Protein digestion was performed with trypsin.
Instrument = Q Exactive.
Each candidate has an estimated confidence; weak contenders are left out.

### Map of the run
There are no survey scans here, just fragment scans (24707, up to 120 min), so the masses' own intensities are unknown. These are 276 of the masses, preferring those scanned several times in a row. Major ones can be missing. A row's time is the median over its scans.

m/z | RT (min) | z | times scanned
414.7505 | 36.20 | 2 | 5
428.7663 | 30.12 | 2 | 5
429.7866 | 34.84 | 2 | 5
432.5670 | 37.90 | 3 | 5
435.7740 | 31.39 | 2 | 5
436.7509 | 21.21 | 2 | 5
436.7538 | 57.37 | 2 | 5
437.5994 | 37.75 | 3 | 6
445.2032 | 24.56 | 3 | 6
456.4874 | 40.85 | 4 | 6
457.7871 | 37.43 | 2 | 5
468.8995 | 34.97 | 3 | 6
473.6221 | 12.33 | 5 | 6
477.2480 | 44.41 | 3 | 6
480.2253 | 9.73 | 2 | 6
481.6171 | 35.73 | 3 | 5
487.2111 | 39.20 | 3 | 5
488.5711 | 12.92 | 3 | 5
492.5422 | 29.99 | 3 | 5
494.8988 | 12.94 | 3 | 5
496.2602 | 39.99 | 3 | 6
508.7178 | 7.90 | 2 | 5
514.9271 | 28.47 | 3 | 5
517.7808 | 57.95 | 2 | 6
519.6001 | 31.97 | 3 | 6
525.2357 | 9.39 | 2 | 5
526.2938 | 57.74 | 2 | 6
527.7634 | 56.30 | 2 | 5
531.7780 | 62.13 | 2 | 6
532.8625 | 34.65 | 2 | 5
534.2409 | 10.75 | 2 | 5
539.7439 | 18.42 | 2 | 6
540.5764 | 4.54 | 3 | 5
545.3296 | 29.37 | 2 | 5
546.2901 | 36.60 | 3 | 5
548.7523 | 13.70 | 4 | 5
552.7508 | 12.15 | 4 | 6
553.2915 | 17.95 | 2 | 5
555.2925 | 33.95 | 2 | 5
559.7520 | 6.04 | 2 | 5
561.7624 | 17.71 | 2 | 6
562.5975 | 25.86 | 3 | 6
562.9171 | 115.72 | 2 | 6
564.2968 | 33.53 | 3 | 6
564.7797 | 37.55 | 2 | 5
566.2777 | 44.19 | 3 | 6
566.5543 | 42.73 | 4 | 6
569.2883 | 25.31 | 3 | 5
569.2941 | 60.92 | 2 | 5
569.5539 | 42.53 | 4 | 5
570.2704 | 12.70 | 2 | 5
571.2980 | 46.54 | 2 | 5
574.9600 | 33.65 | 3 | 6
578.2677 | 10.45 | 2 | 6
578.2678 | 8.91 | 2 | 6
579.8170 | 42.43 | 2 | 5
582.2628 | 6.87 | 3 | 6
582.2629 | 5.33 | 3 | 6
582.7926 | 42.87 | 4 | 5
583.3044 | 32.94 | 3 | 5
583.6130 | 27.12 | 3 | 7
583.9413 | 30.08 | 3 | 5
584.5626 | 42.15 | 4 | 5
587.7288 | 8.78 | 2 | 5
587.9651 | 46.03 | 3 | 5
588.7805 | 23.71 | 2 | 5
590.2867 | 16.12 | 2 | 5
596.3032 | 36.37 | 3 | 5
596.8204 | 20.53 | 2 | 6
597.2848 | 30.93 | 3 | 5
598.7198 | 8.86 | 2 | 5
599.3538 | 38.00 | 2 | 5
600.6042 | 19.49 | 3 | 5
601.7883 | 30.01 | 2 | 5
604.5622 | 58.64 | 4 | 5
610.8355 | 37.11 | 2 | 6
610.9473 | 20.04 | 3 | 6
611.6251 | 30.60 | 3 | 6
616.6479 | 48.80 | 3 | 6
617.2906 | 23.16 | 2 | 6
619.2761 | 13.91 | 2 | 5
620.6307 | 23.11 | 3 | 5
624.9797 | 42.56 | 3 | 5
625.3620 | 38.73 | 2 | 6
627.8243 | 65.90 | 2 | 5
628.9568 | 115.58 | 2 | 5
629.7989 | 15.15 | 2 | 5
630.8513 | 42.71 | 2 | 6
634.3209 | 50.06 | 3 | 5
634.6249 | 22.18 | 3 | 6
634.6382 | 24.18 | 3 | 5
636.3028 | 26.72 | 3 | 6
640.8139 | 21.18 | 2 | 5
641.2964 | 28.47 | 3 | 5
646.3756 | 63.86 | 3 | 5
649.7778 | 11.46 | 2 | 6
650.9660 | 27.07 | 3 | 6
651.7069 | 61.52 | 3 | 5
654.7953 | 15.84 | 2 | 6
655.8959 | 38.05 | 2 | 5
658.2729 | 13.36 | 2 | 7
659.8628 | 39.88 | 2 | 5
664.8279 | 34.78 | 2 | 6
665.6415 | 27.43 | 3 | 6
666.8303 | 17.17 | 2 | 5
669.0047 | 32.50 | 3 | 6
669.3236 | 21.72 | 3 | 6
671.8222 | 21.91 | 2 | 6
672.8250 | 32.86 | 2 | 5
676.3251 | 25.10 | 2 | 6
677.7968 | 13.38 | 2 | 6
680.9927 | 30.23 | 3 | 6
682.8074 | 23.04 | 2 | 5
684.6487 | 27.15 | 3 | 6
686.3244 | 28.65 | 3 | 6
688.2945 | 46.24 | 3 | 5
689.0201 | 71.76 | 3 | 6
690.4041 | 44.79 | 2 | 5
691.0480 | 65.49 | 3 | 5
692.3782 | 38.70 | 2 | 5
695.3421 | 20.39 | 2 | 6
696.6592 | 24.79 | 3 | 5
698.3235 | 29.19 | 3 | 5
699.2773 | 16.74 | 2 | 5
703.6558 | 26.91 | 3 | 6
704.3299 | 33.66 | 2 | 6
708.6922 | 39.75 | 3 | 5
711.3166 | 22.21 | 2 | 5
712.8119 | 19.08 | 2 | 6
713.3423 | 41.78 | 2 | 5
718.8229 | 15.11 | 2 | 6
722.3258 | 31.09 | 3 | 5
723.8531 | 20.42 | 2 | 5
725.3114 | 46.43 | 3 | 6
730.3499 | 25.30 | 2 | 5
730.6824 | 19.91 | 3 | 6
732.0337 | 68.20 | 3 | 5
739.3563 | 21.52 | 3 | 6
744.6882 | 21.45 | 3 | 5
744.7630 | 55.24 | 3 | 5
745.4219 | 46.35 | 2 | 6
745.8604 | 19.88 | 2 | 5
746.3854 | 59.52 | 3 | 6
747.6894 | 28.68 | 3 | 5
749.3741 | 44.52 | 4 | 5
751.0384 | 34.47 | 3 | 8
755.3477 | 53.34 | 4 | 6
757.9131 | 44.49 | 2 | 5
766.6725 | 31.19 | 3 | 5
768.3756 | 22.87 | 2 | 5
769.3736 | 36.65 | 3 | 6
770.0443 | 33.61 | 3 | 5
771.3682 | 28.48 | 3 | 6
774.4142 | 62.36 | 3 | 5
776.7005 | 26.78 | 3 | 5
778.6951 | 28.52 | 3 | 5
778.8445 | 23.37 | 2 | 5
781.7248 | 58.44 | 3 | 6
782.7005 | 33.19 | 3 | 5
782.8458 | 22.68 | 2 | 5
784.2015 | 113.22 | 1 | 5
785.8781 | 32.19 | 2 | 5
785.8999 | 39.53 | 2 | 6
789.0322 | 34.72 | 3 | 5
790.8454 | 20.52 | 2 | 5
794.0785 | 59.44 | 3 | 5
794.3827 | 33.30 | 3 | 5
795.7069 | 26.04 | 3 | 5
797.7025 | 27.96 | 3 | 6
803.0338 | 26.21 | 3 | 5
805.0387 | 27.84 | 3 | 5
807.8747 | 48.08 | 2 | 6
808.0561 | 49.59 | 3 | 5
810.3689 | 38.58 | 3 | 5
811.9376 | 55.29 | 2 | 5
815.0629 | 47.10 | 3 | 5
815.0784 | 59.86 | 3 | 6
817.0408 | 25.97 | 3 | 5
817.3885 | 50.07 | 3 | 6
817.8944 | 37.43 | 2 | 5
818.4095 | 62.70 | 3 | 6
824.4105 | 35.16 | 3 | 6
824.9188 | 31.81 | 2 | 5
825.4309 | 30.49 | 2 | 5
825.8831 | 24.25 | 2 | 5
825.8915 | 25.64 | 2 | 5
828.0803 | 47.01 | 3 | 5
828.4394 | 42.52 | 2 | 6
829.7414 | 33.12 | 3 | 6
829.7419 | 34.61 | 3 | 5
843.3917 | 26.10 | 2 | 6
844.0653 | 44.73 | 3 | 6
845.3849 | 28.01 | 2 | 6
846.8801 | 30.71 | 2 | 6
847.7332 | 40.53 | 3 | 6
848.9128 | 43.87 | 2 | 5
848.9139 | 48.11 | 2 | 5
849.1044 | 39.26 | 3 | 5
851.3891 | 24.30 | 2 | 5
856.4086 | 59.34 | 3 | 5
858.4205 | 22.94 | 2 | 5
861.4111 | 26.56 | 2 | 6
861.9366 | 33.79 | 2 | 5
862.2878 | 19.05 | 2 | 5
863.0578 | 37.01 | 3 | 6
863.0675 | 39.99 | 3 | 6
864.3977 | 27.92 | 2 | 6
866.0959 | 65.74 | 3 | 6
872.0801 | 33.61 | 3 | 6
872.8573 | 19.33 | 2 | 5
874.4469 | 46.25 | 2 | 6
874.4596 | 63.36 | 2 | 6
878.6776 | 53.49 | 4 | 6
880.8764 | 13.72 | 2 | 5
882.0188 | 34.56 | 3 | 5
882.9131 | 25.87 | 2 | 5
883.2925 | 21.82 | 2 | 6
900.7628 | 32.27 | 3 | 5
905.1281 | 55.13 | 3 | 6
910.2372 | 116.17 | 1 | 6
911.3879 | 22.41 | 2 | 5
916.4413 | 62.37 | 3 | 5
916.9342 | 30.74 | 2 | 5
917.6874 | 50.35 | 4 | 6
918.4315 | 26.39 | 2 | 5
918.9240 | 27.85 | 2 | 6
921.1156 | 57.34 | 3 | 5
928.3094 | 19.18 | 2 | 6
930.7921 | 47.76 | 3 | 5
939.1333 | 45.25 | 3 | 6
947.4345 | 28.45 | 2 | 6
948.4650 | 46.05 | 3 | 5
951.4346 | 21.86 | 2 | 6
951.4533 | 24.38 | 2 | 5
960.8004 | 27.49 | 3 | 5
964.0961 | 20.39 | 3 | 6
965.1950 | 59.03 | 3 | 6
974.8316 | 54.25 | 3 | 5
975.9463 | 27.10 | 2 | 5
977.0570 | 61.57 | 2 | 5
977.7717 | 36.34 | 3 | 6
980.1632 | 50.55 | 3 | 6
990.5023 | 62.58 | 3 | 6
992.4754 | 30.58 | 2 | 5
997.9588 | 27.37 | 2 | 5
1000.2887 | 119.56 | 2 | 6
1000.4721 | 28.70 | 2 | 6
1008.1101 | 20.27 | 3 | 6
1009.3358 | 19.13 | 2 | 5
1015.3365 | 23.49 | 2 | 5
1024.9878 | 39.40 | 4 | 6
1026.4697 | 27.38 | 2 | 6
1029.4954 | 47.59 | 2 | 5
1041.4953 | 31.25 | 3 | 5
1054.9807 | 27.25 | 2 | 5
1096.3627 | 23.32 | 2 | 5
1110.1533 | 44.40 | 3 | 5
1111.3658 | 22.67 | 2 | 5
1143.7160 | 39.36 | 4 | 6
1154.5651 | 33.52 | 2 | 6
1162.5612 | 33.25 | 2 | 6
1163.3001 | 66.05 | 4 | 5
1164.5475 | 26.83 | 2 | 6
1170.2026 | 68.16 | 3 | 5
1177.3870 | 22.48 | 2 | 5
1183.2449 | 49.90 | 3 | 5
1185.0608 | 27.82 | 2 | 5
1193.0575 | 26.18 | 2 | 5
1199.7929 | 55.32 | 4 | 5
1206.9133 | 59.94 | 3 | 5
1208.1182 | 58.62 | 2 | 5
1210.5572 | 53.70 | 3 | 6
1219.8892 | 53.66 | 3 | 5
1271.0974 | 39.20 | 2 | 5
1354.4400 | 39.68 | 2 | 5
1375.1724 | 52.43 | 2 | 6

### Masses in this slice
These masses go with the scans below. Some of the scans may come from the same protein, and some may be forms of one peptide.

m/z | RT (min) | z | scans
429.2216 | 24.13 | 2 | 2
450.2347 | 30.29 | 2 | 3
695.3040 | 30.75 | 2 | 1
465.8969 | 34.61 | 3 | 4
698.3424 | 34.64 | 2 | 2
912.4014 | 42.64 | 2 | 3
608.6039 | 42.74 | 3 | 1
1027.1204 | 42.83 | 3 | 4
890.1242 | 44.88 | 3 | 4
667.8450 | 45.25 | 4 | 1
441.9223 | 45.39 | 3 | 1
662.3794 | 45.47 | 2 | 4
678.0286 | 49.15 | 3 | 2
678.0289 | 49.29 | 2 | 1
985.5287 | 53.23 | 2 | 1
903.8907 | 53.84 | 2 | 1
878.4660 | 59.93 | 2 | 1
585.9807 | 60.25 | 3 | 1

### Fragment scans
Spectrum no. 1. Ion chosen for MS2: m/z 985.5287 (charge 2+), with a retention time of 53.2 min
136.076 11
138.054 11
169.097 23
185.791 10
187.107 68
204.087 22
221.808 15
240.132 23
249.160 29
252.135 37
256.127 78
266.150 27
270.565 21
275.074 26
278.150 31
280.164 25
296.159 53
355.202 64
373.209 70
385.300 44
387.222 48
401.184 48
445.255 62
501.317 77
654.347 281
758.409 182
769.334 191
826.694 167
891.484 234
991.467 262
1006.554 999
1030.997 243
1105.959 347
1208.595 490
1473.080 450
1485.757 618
Assignment: VSSVIYLDSPVGVGLSYSK
Estimated confidence: probable
Annotation: 136.076 -> imm(Y), 169.097 -> b2-H2O+, 187.107 -> b2+, 256.127 -> b3-H2O+, 355.202 -> b4-H2O+, 373.209 -> b4+, 387.222 -> int SSVI, 654.347 -> y6+, 891.484 -> y9-H2O+, 1006.554 -> y10+, 1208.595 -> y12+

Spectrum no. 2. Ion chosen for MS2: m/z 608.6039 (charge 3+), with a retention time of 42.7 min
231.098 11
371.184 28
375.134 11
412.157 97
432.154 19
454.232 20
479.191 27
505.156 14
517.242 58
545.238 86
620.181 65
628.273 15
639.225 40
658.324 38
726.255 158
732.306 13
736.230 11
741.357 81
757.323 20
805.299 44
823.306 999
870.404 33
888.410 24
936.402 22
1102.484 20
Assignment: C(cam)VDGIITEIPSC(cam)C(cam)DGK
Estimated confidence: secure
Annotation: 231.098 -> int TE, 375.134 -> b3+, 412.157 -> y7++, 432.154 -> b4+, 479.191 -> y4+, 505.156 -> int PSC(cam)C(cam), 517.242 -> a5+, 545.238 -> b5+, 620.181 -> int PSC(cam)C(cam)D, 639.225 -> y5+, 658.324 -> b6+, 726.255 -> y6+, 741.357 -> b7-H2O+, 805.299 -> y7-H2O+, 823.306 -> y7+, 870.404 -> b8-H2O+, 888.410 -> b8+

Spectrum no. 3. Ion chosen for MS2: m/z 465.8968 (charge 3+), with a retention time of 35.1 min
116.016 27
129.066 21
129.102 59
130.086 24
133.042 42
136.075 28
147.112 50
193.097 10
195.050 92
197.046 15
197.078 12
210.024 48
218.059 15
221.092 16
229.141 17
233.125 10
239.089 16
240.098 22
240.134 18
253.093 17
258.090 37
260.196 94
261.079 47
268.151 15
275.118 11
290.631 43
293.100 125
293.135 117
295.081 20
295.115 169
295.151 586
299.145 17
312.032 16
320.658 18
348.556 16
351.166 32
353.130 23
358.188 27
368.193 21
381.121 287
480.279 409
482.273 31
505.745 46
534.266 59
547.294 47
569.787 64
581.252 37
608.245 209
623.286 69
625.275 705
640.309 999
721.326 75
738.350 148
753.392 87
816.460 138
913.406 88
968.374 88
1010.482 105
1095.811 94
Assignment: EQKPC(cam)LC(cam)GYLK
Estimated confidence: secure
Annotation: 129.102 -> y1-H2O+, 130.086 -> y1-NH3+, 133.042 -> imm(C(cam)), 136.075 -> imm(Y), 147.112 -> y1+, 193.097 -> int GY-CO, 218.059 -> int C(cam)G, 221.092 -> int GY, 233.125 -> b4-H2O++, 240.098 -> b2-H2O+, 258.090 -> int PC(cam), 260.196 -> y2+, 320.658 -> y5++, 368.193 -> b3-H2O+, 381.121 -> int C(cam)GY, 480.279 -> y4+, 505.745 -> y8++, 569.787 -> y9++, 623.286 -> y5-NH3+, 625.275 -> b5-H2O+, 640.309 -> y5+, 738.350 -> b6-H2O+, 753.392 -> y6+, 1010.482 -> y8+

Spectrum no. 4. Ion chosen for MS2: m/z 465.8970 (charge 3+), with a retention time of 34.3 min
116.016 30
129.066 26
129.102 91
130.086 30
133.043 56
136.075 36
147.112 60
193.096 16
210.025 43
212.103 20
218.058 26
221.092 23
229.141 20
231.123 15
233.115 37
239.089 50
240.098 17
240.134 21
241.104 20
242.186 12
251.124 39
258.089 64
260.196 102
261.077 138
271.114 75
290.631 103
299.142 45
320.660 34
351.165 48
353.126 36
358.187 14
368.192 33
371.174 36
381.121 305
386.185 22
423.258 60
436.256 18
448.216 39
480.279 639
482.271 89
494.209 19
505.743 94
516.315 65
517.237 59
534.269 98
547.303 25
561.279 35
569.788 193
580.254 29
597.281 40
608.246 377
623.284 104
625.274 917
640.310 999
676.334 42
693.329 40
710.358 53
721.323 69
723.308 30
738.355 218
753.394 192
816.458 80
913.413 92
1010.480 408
The same precursor as scan 3. Shared peaks include scan 3's y2+, y4+, y5+, y5++, y6+, y8+, y8++ and y9++.
Assignment: EQKPC(cam)LC(cam)GYLK
Estimated confidence: secure
Annotation: 129.102 -> y1-H2O+, 130.086 -> y1-NH3+, 133.043 -> imm(C(cam)), 136.075 -> imm(Y), 147.112 -> y1+, 193.096 -> int GY-CO, 218.058 -> int C(cam)G, 221.092 -> int GY, 240.098 -> b2-H2O+, 242.186 -> y2-H2O+, 258.089 -> int PC(cam), 260.196 -> y2+, 320.660 -> y5++, 368.192 -> b3-H2O+, 371.174 -> int PC(cam)L, 381.121 -> int C(cam)GY, 386.185 -> int KPC(cam), 423.258 -> y3+, 480.279 -> y4+, 505.743 -> y8++, 561.279 -> y9-NH3++, 569.788 -> y9++, 623.284 -> y5-NH3+, 625.274 -> b5-H2O+, 640.310 -> y5+, 738.355 -> b6-H2O+, 753.394 -> y6+, 1010.480 -> y8+

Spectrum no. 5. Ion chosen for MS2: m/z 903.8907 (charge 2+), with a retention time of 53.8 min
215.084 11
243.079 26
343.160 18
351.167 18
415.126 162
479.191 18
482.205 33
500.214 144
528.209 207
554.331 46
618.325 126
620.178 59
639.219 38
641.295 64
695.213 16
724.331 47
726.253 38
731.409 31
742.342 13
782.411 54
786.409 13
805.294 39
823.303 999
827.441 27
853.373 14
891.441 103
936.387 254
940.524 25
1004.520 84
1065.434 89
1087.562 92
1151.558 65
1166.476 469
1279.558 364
Compared with scan 2, this peptide measures about 17.02 Da lighter. Shared peaks include that scan's y4+, y5+, y6+ and y7+. Shifted by that mass: scan 2's b4+ to 415.126, b5+ to 528.209, b6+ to 641.295.
Assignment: C(pyrocam)VDGIITEIPSC(cam)C(cam)DGK
Estimated confidence: favoured
Annotation: 215.084 -> a2+, 243.079 -> b2+, 415.126 -> b4+, 479.191 -> y4+, 500.214 -> a5+, 528.209 -> b5+, 620.178 -> int PSC(cam)C(cam)D, 639.219 -> y5+, 641.295 -> b6+, 724.331 -> b7-H2O+, 726.253 -> y6+, 742.342 -> b7+, 805.294 -> y7-H2O+, 823.303 -> y7+, 853.373 -> b8-H2O+, 936.387 -> y8+, 1065.434 -> y9+, 1166.476 -> y10+, 1279.558 -> y11+

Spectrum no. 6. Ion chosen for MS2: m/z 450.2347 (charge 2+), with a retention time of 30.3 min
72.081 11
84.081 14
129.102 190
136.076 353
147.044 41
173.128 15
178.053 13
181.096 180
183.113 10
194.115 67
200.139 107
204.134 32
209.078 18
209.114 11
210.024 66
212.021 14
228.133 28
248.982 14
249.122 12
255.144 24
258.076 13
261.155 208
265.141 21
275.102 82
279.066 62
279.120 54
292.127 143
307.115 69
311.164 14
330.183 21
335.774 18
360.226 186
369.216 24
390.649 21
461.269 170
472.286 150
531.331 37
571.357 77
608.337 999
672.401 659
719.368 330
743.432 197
Assignment: YQFTVGGK
Estimated confidence: secure
Annotation: 72.081 -> imm(V), 84.081 -> imm(K-NH3), 129.102 -> y1-H2O+, 136.076 -> imm(Y), 204.134 -> y2+, 249.122 -> int FT, 261.155 -> y3+, 275.102 -> b2-NH3+, 292.127 -> b2+, 360.226 -> y4+, 461.269 -> y5+, 608.337 -> y6+, 719.368 -> y7-NH3+

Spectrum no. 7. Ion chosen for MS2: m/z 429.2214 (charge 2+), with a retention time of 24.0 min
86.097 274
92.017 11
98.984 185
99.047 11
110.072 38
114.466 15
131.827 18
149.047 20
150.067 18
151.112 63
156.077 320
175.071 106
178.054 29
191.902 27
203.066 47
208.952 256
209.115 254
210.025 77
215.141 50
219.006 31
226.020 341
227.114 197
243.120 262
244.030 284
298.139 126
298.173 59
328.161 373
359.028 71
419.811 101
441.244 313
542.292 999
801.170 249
Assignment: DSITITAH
Estimated confidence: secure
Annotation: 86.097 -> imm(L/I), 110.072 -> imm(H), 156.077 -> y1+, 175.071 -> a2+, 203.066 -> b2+, 215.141 -> int IT, 227.114 -> y2+, 298.139 -> b3-H2O+, 328.161 -> y3+, 441.244 -> y4+, 542.292 -> y5+

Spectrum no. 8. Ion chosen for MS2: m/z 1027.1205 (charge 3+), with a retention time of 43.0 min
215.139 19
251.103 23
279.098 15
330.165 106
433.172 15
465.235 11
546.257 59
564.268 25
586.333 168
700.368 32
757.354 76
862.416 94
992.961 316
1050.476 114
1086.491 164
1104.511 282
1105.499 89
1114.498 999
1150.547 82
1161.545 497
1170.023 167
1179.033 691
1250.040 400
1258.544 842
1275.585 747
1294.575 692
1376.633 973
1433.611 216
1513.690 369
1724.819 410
Assignment: TLDYAC(cam)GAGADC(cam)TPLHTNGPC(cam)FNPNTVR
Estimated confidence: secure
Annotation: 215.139 -> b2+, 251.103 -> int DY-CO, 279.098 -> int DY, 330.165 -> b3+, 546.257 -> b5-H2O+, 564.268 -> b5+, 586.333 -> y5+, 700.368 -> y6+, 757.354 -> y13++, 862.416 -> y15++, 992.961 -> y17++, 1050.476 -> y18++, 1104.511 -> y9+, 1105.499 -> y20-H2O++, 1114.498 -> y20++, 1161.545 -> y10+, 1170.023 -> y22-NH3++, 1250.040 -> y23-NH3++, 1258.544 -> y23++, 1275.585 -> y11+, 1376.633 -> y12+, 1513.690 -> y13+

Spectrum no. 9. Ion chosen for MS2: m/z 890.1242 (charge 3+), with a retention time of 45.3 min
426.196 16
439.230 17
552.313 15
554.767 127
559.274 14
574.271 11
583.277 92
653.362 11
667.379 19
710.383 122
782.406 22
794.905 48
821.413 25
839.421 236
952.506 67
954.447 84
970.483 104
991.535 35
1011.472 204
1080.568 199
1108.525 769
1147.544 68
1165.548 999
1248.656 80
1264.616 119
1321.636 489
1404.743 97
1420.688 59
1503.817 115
Assignment: LKDPNVDGIGAPAVGVGPGDEGTLTYR
Estimated confidence: secure
Annotation: 426.196 -> int DPNV, 439.230 -> y3+, 552.313 -> y4+, 554.767 -> y10++, 574.271 -> y11-H2O++, 583.277 -> y11++, 653.362 -> y5+, 667.379 -> b6+, 710.383 -> y6+, 782.406 -> b7+, 794.905 -> y16++, 821.413 -> b8-H2O+, 839.421 -> b8+, 952.506 -> b9+, 954.447 -> y8+, 1011.472 -> y9+, 1080.568 -> b11+, 1108.525 -> y10+, 1147.544 -> y11-H2O+, 1165.548 -> y11+, 1248.656 -> b13+, 1264.616 -> y12+, 1321.636 -> y13+, 1404.743 -> b15+, 1503.817 -> b16+

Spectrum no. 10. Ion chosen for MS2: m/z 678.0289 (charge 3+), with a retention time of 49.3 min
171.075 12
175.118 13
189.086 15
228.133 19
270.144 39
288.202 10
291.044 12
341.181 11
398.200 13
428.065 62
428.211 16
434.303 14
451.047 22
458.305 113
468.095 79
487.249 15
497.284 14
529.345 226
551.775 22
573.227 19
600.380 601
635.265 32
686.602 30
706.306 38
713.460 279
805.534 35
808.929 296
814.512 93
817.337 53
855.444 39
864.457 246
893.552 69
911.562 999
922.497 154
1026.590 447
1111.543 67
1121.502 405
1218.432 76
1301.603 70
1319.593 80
Assignment: STVQAEFDKDPTIAAGLLR
Estimated confidence: secure
Annotation: 171.075 -> b2-H2O+, 175.118 -> y1+, 189.086 -> b2+, 228.133 -> int VQ, 270.144 -> b3-H2O+, 288.202 -> y2+, 341.181 -> int KDP, 398.200 -> b4-H2O+, 428.211 -> int VQAE, 458.305 -> y4+, 487.249 -> b5+, 529.345 -> y5+, 600.380 -> y6+, 713.460 -> y7+, 808.929 -> y15++, 814.512 -> y8+, 864.457 -> y16-NH3++, 893.552 -> y9-H2O+, 911.562 -> y9+, 922.497 -> y17++, 1026.590 -> y10+, 1121.502 -> b10+, 1301.603 -> b12-H2O+, 1319.593 -> b12+

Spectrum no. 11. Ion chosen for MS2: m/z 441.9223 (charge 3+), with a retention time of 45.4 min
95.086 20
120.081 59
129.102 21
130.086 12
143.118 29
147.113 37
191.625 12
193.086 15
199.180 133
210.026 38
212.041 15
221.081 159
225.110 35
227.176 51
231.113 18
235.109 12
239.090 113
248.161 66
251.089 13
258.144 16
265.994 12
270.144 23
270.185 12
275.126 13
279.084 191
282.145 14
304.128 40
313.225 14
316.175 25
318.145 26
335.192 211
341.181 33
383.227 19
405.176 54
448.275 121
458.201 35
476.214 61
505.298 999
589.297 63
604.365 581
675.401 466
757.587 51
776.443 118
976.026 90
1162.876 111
Assignment: LISSFTAVGLSTK
Estimated confidence: secure
Annotation: 120.081 -> imm(F), 129.102 -> y1-H2O+, 130.086 -> y1-NH3+, 147.113 -> y1+, 199.180 -> a2+, 227.176 -> b2+, 235.109 -> int SF, 248.161 -> y2+, 258.144 -> int GLS, 335.192 -> y3+, 383.227 -> b4-H2O+, 448.275 -> y4+, 505.298 -> y5+, 604.365 -> y6+, 675.401 -> y7+, 776.443 -> y8+

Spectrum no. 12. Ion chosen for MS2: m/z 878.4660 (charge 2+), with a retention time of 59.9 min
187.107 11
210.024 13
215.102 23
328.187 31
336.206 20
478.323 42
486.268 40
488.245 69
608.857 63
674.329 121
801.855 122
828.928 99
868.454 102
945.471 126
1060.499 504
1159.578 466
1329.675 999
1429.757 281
Assignment: DVIVGLVDTGIWPESR
Estimated confidence: secure
Annotation: 187.107 -> a2+, 215.102 -> b2+, 328.187 -> b3+, 488.245 -> y4+, 674.329 -> y5+, 945.471 -> y8+, 1060.499 -> y9+, 1159.578 -> y10+, 1329.675 -> y12+

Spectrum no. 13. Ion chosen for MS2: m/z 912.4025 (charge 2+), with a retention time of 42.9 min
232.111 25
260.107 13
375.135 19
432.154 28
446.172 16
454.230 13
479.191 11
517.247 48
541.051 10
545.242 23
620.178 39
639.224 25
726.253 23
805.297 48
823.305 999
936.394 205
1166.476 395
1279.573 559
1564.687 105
The same neutral mass as scan 2, in a different charge state and at about the same time. Recurring here: that scan's b3+, b4+, b5+, y4+, y5+, y6+ and y7+.
Assignment: C(cam)VDGIITEIPSC(cam)C(cam)DGK
Estimated confidence: secure
Annotation: 232.111 -> a2+, 260.107 -> b2+, 375.135 -> b3+, 432.154 -> b4+, 479.191 -> y4+, 517.247 -> a5+, 545.242 -> b5+, 620.178 -> int PSC(cam)C(cam)D, 639.224 -> y5+, 726.253 -> y6+, 805.297 -> y7-H2O+, 823.305 -> y7+, 936.394 -> y8+, 1166.476 -> y10+, 1279.573 -> y11+, 1564.687 -> y14+

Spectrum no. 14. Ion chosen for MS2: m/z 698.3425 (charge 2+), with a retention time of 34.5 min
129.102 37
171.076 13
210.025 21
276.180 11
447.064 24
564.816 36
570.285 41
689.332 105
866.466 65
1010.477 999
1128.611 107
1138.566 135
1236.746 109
Assignment: EQKPC(cam)LC(cam)GYLK
Estimated confidence: uncertain
Annotation: 129.102 -> y1-H2O+, 689.332 -> p-H2O++, 1010.477 -> y8+, 1138.566 -> y9+

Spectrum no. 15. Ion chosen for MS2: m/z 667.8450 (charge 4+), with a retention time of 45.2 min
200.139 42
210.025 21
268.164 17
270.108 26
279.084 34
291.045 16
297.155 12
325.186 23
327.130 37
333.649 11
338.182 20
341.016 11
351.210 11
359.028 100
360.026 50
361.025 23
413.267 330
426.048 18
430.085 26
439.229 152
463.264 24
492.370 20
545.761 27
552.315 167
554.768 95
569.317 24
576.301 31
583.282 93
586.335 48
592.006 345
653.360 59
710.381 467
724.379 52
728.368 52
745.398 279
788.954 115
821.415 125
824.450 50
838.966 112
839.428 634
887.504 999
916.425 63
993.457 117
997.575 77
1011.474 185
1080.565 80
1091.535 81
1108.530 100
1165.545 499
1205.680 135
Same neutral mass as scan 9, in a different charge state and at about the same time. The peaks in common include that scan's y4+, y5+, y6+, y9+, y10+, y10++, y11+ and y11++.
Assignment: LKDPNVDGIGAPAVGVGPGDEGTLTYR
Estimated confidence: probable
Annotation: 268.164 -> int PAV, 270.108 -> int PGD, 297.155 -> int GAPA, 325.186 -> b6-H2O++, 327.130 -> int DPN, 338.182 -> y2+, 439.229 -> y3+, 545.761 -> y10-H2O++, 552.315 -> y4+, 554.768 -> y10++, 583.282 -> y11++, 653.360 -> y5+, 710.381 -> y6+, 821.415 -> b8-H2O+, 839.428 -> b8+, 993.457 -> y9-H2O+, 1011.474 -> y9+, 1080.565 -> b11+, 1108.530 -> y10+, 1165.545 -> y11+

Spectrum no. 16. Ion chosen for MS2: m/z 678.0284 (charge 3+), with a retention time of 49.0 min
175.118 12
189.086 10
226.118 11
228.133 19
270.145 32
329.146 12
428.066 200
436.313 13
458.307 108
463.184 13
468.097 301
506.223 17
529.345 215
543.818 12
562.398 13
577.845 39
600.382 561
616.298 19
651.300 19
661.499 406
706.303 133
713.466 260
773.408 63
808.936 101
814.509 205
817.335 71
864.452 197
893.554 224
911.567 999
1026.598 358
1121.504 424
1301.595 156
The same precursor as scan 10 and at about the same time. The peaks in common include scan 10's y4+, y5+, y6+, y7+, y8+, y9+, y10+ and y15++.
Assignment: STVQAEFDKDPTIAAGLLR
Estimated confidence: secure
Annotation: 175.118 -> y1+, 189.086 -> b2+, 228.133 -> int VQ, 270.145 -> b3-H2O+, 329.146 -> int QAE, 458.307 -> y4+, 463.184 -> int AEFD, 506.223 -> int FDKD, 529.345 -> y5+, 577.845 -> y11++, 600.382 -> y6+, 616.298 -> b6+, 651.300 -> b12-H2O++, 713.466 -> y7+, 773.408 -> y14++, 808.936 -> y15++, 814.509 -> y8+, 864.452 -> y16-NH3++, 893.554 -> y9-H2O+, 911.567 -> y9+, 1026.598 -> y10+, 1121.504 -> b10+, 1301.595 -> b12-H2O+

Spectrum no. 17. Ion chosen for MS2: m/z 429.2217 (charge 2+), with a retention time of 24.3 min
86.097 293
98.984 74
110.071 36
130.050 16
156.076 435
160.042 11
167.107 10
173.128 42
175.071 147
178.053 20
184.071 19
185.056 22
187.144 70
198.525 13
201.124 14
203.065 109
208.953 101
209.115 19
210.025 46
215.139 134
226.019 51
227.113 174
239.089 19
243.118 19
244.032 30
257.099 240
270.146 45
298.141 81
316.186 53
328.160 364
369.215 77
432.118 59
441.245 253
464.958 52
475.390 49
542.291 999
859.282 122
Same precursor as scan 7 and at about the same time. Shared peaks include that scan's b2+, y1+, y2+, y3+, y4+ and y5+.
Assignment: DSITITAH
Estimated confidence: secure
Annotation: 86.097 -> imm(L/I), 110.071 -> imm(H), 156.076 -> y1+, 173.128 -> int SI-CO, 175.071 -> a2+, 185.056 -> b2-H2O+, 187.144 -> int IT-CO, 201.124 -> int SI, 203.065 -> b2+, 215.139 -> int IT, 227.113 -> y2+, 298.141 -> b3-H2O+, 316.186 -> int TIT, 328.160 -> y3+, 441.245 -> y4+, 542.291 -> y5+

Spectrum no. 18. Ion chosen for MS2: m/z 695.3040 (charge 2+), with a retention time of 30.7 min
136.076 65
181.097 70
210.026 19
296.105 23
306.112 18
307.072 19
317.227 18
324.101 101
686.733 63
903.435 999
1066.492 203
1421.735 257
Assignment: YC(cam)YPNSLDETK
Estimated confidence: uncertain
Annotation: 136.076 -> imm(Y), 296.105 -> a2+, 324.101 -> b2+, 903.435 -> y8+, 1066.492 -> y9+

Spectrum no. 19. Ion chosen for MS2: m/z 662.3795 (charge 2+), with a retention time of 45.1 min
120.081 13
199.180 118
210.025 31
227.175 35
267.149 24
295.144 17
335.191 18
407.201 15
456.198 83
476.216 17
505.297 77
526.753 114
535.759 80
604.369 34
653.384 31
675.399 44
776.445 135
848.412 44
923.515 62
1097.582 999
The same neutral mass as scan 11, in a different charge state and at about the same time. The peaks in common include that scan's b2+, y3+, y5+, y6+, y7+ and y8+.
Assignment: LISSFTAVGLSTK
Estimated confidence: secure
Annotation: 120.081 -> imm(F), 199.180 -> a2+, 227.175 -> b2+, 335.191 -> y3+, 505.297 -> y5+, 604.369 -> y6+, 675.399 -> y7+, 776.445 -> y8+, 923.515 -> y9+, 1097.582 -> y11+

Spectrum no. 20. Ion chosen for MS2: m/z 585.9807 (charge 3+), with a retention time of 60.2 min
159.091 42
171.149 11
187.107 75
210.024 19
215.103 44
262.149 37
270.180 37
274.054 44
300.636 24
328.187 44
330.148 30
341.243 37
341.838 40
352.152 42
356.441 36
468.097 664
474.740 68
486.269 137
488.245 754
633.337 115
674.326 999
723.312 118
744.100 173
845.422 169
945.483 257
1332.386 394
The same neutral mass as scan 12, at another charge and at about the same time. Recurring here: that scan's b2+, b3+, y4+, y5+ and y8+.
Assignment: DVIVGLVDTGIWPESR
Estimated confidence: probable
Annotation: 159.091 -> imm(W), 187.107 -> a2+, 215.103 -> b2+, 262.149 -> y2+, 270.180 -> int IVG, 328.187 -> b3+, 488.245 -> y4+, 674.326 -> y5+, 945.483 -> y8+

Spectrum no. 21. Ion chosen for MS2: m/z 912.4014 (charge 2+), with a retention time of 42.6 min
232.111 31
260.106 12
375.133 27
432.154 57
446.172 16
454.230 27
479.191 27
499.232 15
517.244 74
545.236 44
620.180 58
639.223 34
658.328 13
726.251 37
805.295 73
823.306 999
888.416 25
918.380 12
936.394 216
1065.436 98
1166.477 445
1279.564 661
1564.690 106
The same neutral mass as scan 2, in a different charge state and at about the same time. The peaks in common include scan 2's b4+, b5+, b6+, b8+, y4+, y5+, y6+ and y7+.
Assignment: C(cam)VDGIITEIPSC(cam)C(cam)DGK
Estimated confidence: secure
Annotation: 232.111 -> a2+, 260.106 -> b2+, 375.133 -> b3+, 432.154 -> b4+, 479.191 -> y4+, 517.244 -> a5+, 545.236 -> b5+, 620.180 -> int PSC(cam)C(cam)D, 639.223 -> y5+, 658.328 -> b6+, 726.251 -> y6+, 805.295 -> y7-H2O+, 823.306 -> y7+, 888.416 -> b8+, 918.380 -> y8-H2O+, 936.394 -> y8+, 1065.436 -> y9+, 1166.477 -> y10+, 1279.564 -> y11+, 1564.690 -> y14+

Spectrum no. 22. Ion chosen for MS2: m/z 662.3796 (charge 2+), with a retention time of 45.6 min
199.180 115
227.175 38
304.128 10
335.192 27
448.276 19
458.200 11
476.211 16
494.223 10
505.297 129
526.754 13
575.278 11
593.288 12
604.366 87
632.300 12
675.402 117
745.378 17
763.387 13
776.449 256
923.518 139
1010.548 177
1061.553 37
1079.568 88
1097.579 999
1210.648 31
Same precursor as scan 19. Shared peaks include that scan's b2+, y3+, y5+, y6+, y7+, y8+, y9+ and y11+.
Assignment: LISSFTAVGLSTK
Estimated confidence: secure
Annotation: 199.180 -> a2+, 227.175 -> b2+, 335.192 -> y3+, 448.276 -> y4+, 505.297 -> y5+, 604.366 -> y6+, 675.402 -> y7+, 776.449 -> y8+, 923.518 -> y9+, 1010.548 -> y10+, 1079.568 -> y11-H2O+, 1097.579 -> y11+

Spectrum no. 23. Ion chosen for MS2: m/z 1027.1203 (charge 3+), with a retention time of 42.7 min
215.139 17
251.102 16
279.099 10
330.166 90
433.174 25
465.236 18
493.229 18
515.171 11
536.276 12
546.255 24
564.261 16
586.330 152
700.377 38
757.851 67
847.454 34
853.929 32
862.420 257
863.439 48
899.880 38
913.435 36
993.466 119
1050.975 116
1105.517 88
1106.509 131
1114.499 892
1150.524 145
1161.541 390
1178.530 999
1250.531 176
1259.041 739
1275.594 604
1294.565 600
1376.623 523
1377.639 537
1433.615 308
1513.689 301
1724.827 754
The same precursor as scan 8 and at about the same time. The peaks in common include that scan's y5+, y6+, y10+, y11+, y12+, y13+, y15++ and y20++.
Assignment: TLDYAC(cam)GAGADC(cam)TPLHTNGPC(cam)FNPNTVR
Estimated confidence: secure
Annotation: 215.139 -> b2+, 251.102 -> int DY-CO, 279.099 -> int DY, 330.166 -> b3+, 465.236 -> a4+, 493.229 -> b4+, 546.255 -> b5-H2O+, 564.261 -> b5+, 586.330 -> y5+, 700.377 -> y6+, 847.454 -> y7+, 862.420 -> y15++, 1114.499 -> y20++, 1161.541 -> y10+, 1178.530 -> y22++, 1275.594 -> y11+, 1376.623 -> y12+, 1513.689 -> y13+

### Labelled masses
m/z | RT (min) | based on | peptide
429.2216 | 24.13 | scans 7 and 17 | DSITITAH
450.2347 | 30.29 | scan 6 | YQFTVGGK
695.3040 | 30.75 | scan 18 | YC(cam)YPNSLDETK (uncertain)
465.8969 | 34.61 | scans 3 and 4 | EQKPC(cam)LC(cam)GYLK
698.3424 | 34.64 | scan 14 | EQKPC(cam)LC(cam)GYLK (uncertain)
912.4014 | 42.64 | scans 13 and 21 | C(cam)VDGIITEIPSC(cam)C(cam)DGK
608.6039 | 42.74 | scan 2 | C(cam)VDGIITEIPSC(cam)C(cam)DGK
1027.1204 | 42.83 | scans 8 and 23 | TLDYAC(cam)GAGADC(cam)TPLHTNGPC(cam)FNPNTVR
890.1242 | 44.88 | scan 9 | LKDPNVDGIGAPAVGVGPGDEGTLTYR
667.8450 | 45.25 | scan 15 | LKDPNVDGIGAPAVGVGPGDEGTLTYR
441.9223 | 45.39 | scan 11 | LISSFTAVGLSTK
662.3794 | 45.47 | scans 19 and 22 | LISSFTAVGLSTK
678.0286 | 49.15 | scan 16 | STVQAEFDKDPTIAAGLLR
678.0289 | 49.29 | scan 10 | STVQAEFDKDPTIAAGLLR
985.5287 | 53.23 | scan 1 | VSSVIYLDSPVGVGLSYSK
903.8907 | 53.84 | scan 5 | C(pyrocam)VDGIITEIPSC(cam)C(cam)DGK (uncertain)
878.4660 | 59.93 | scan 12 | DVIVGLVDTGIWPESR
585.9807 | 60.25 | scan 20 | DVIVGLVDTGIWPESR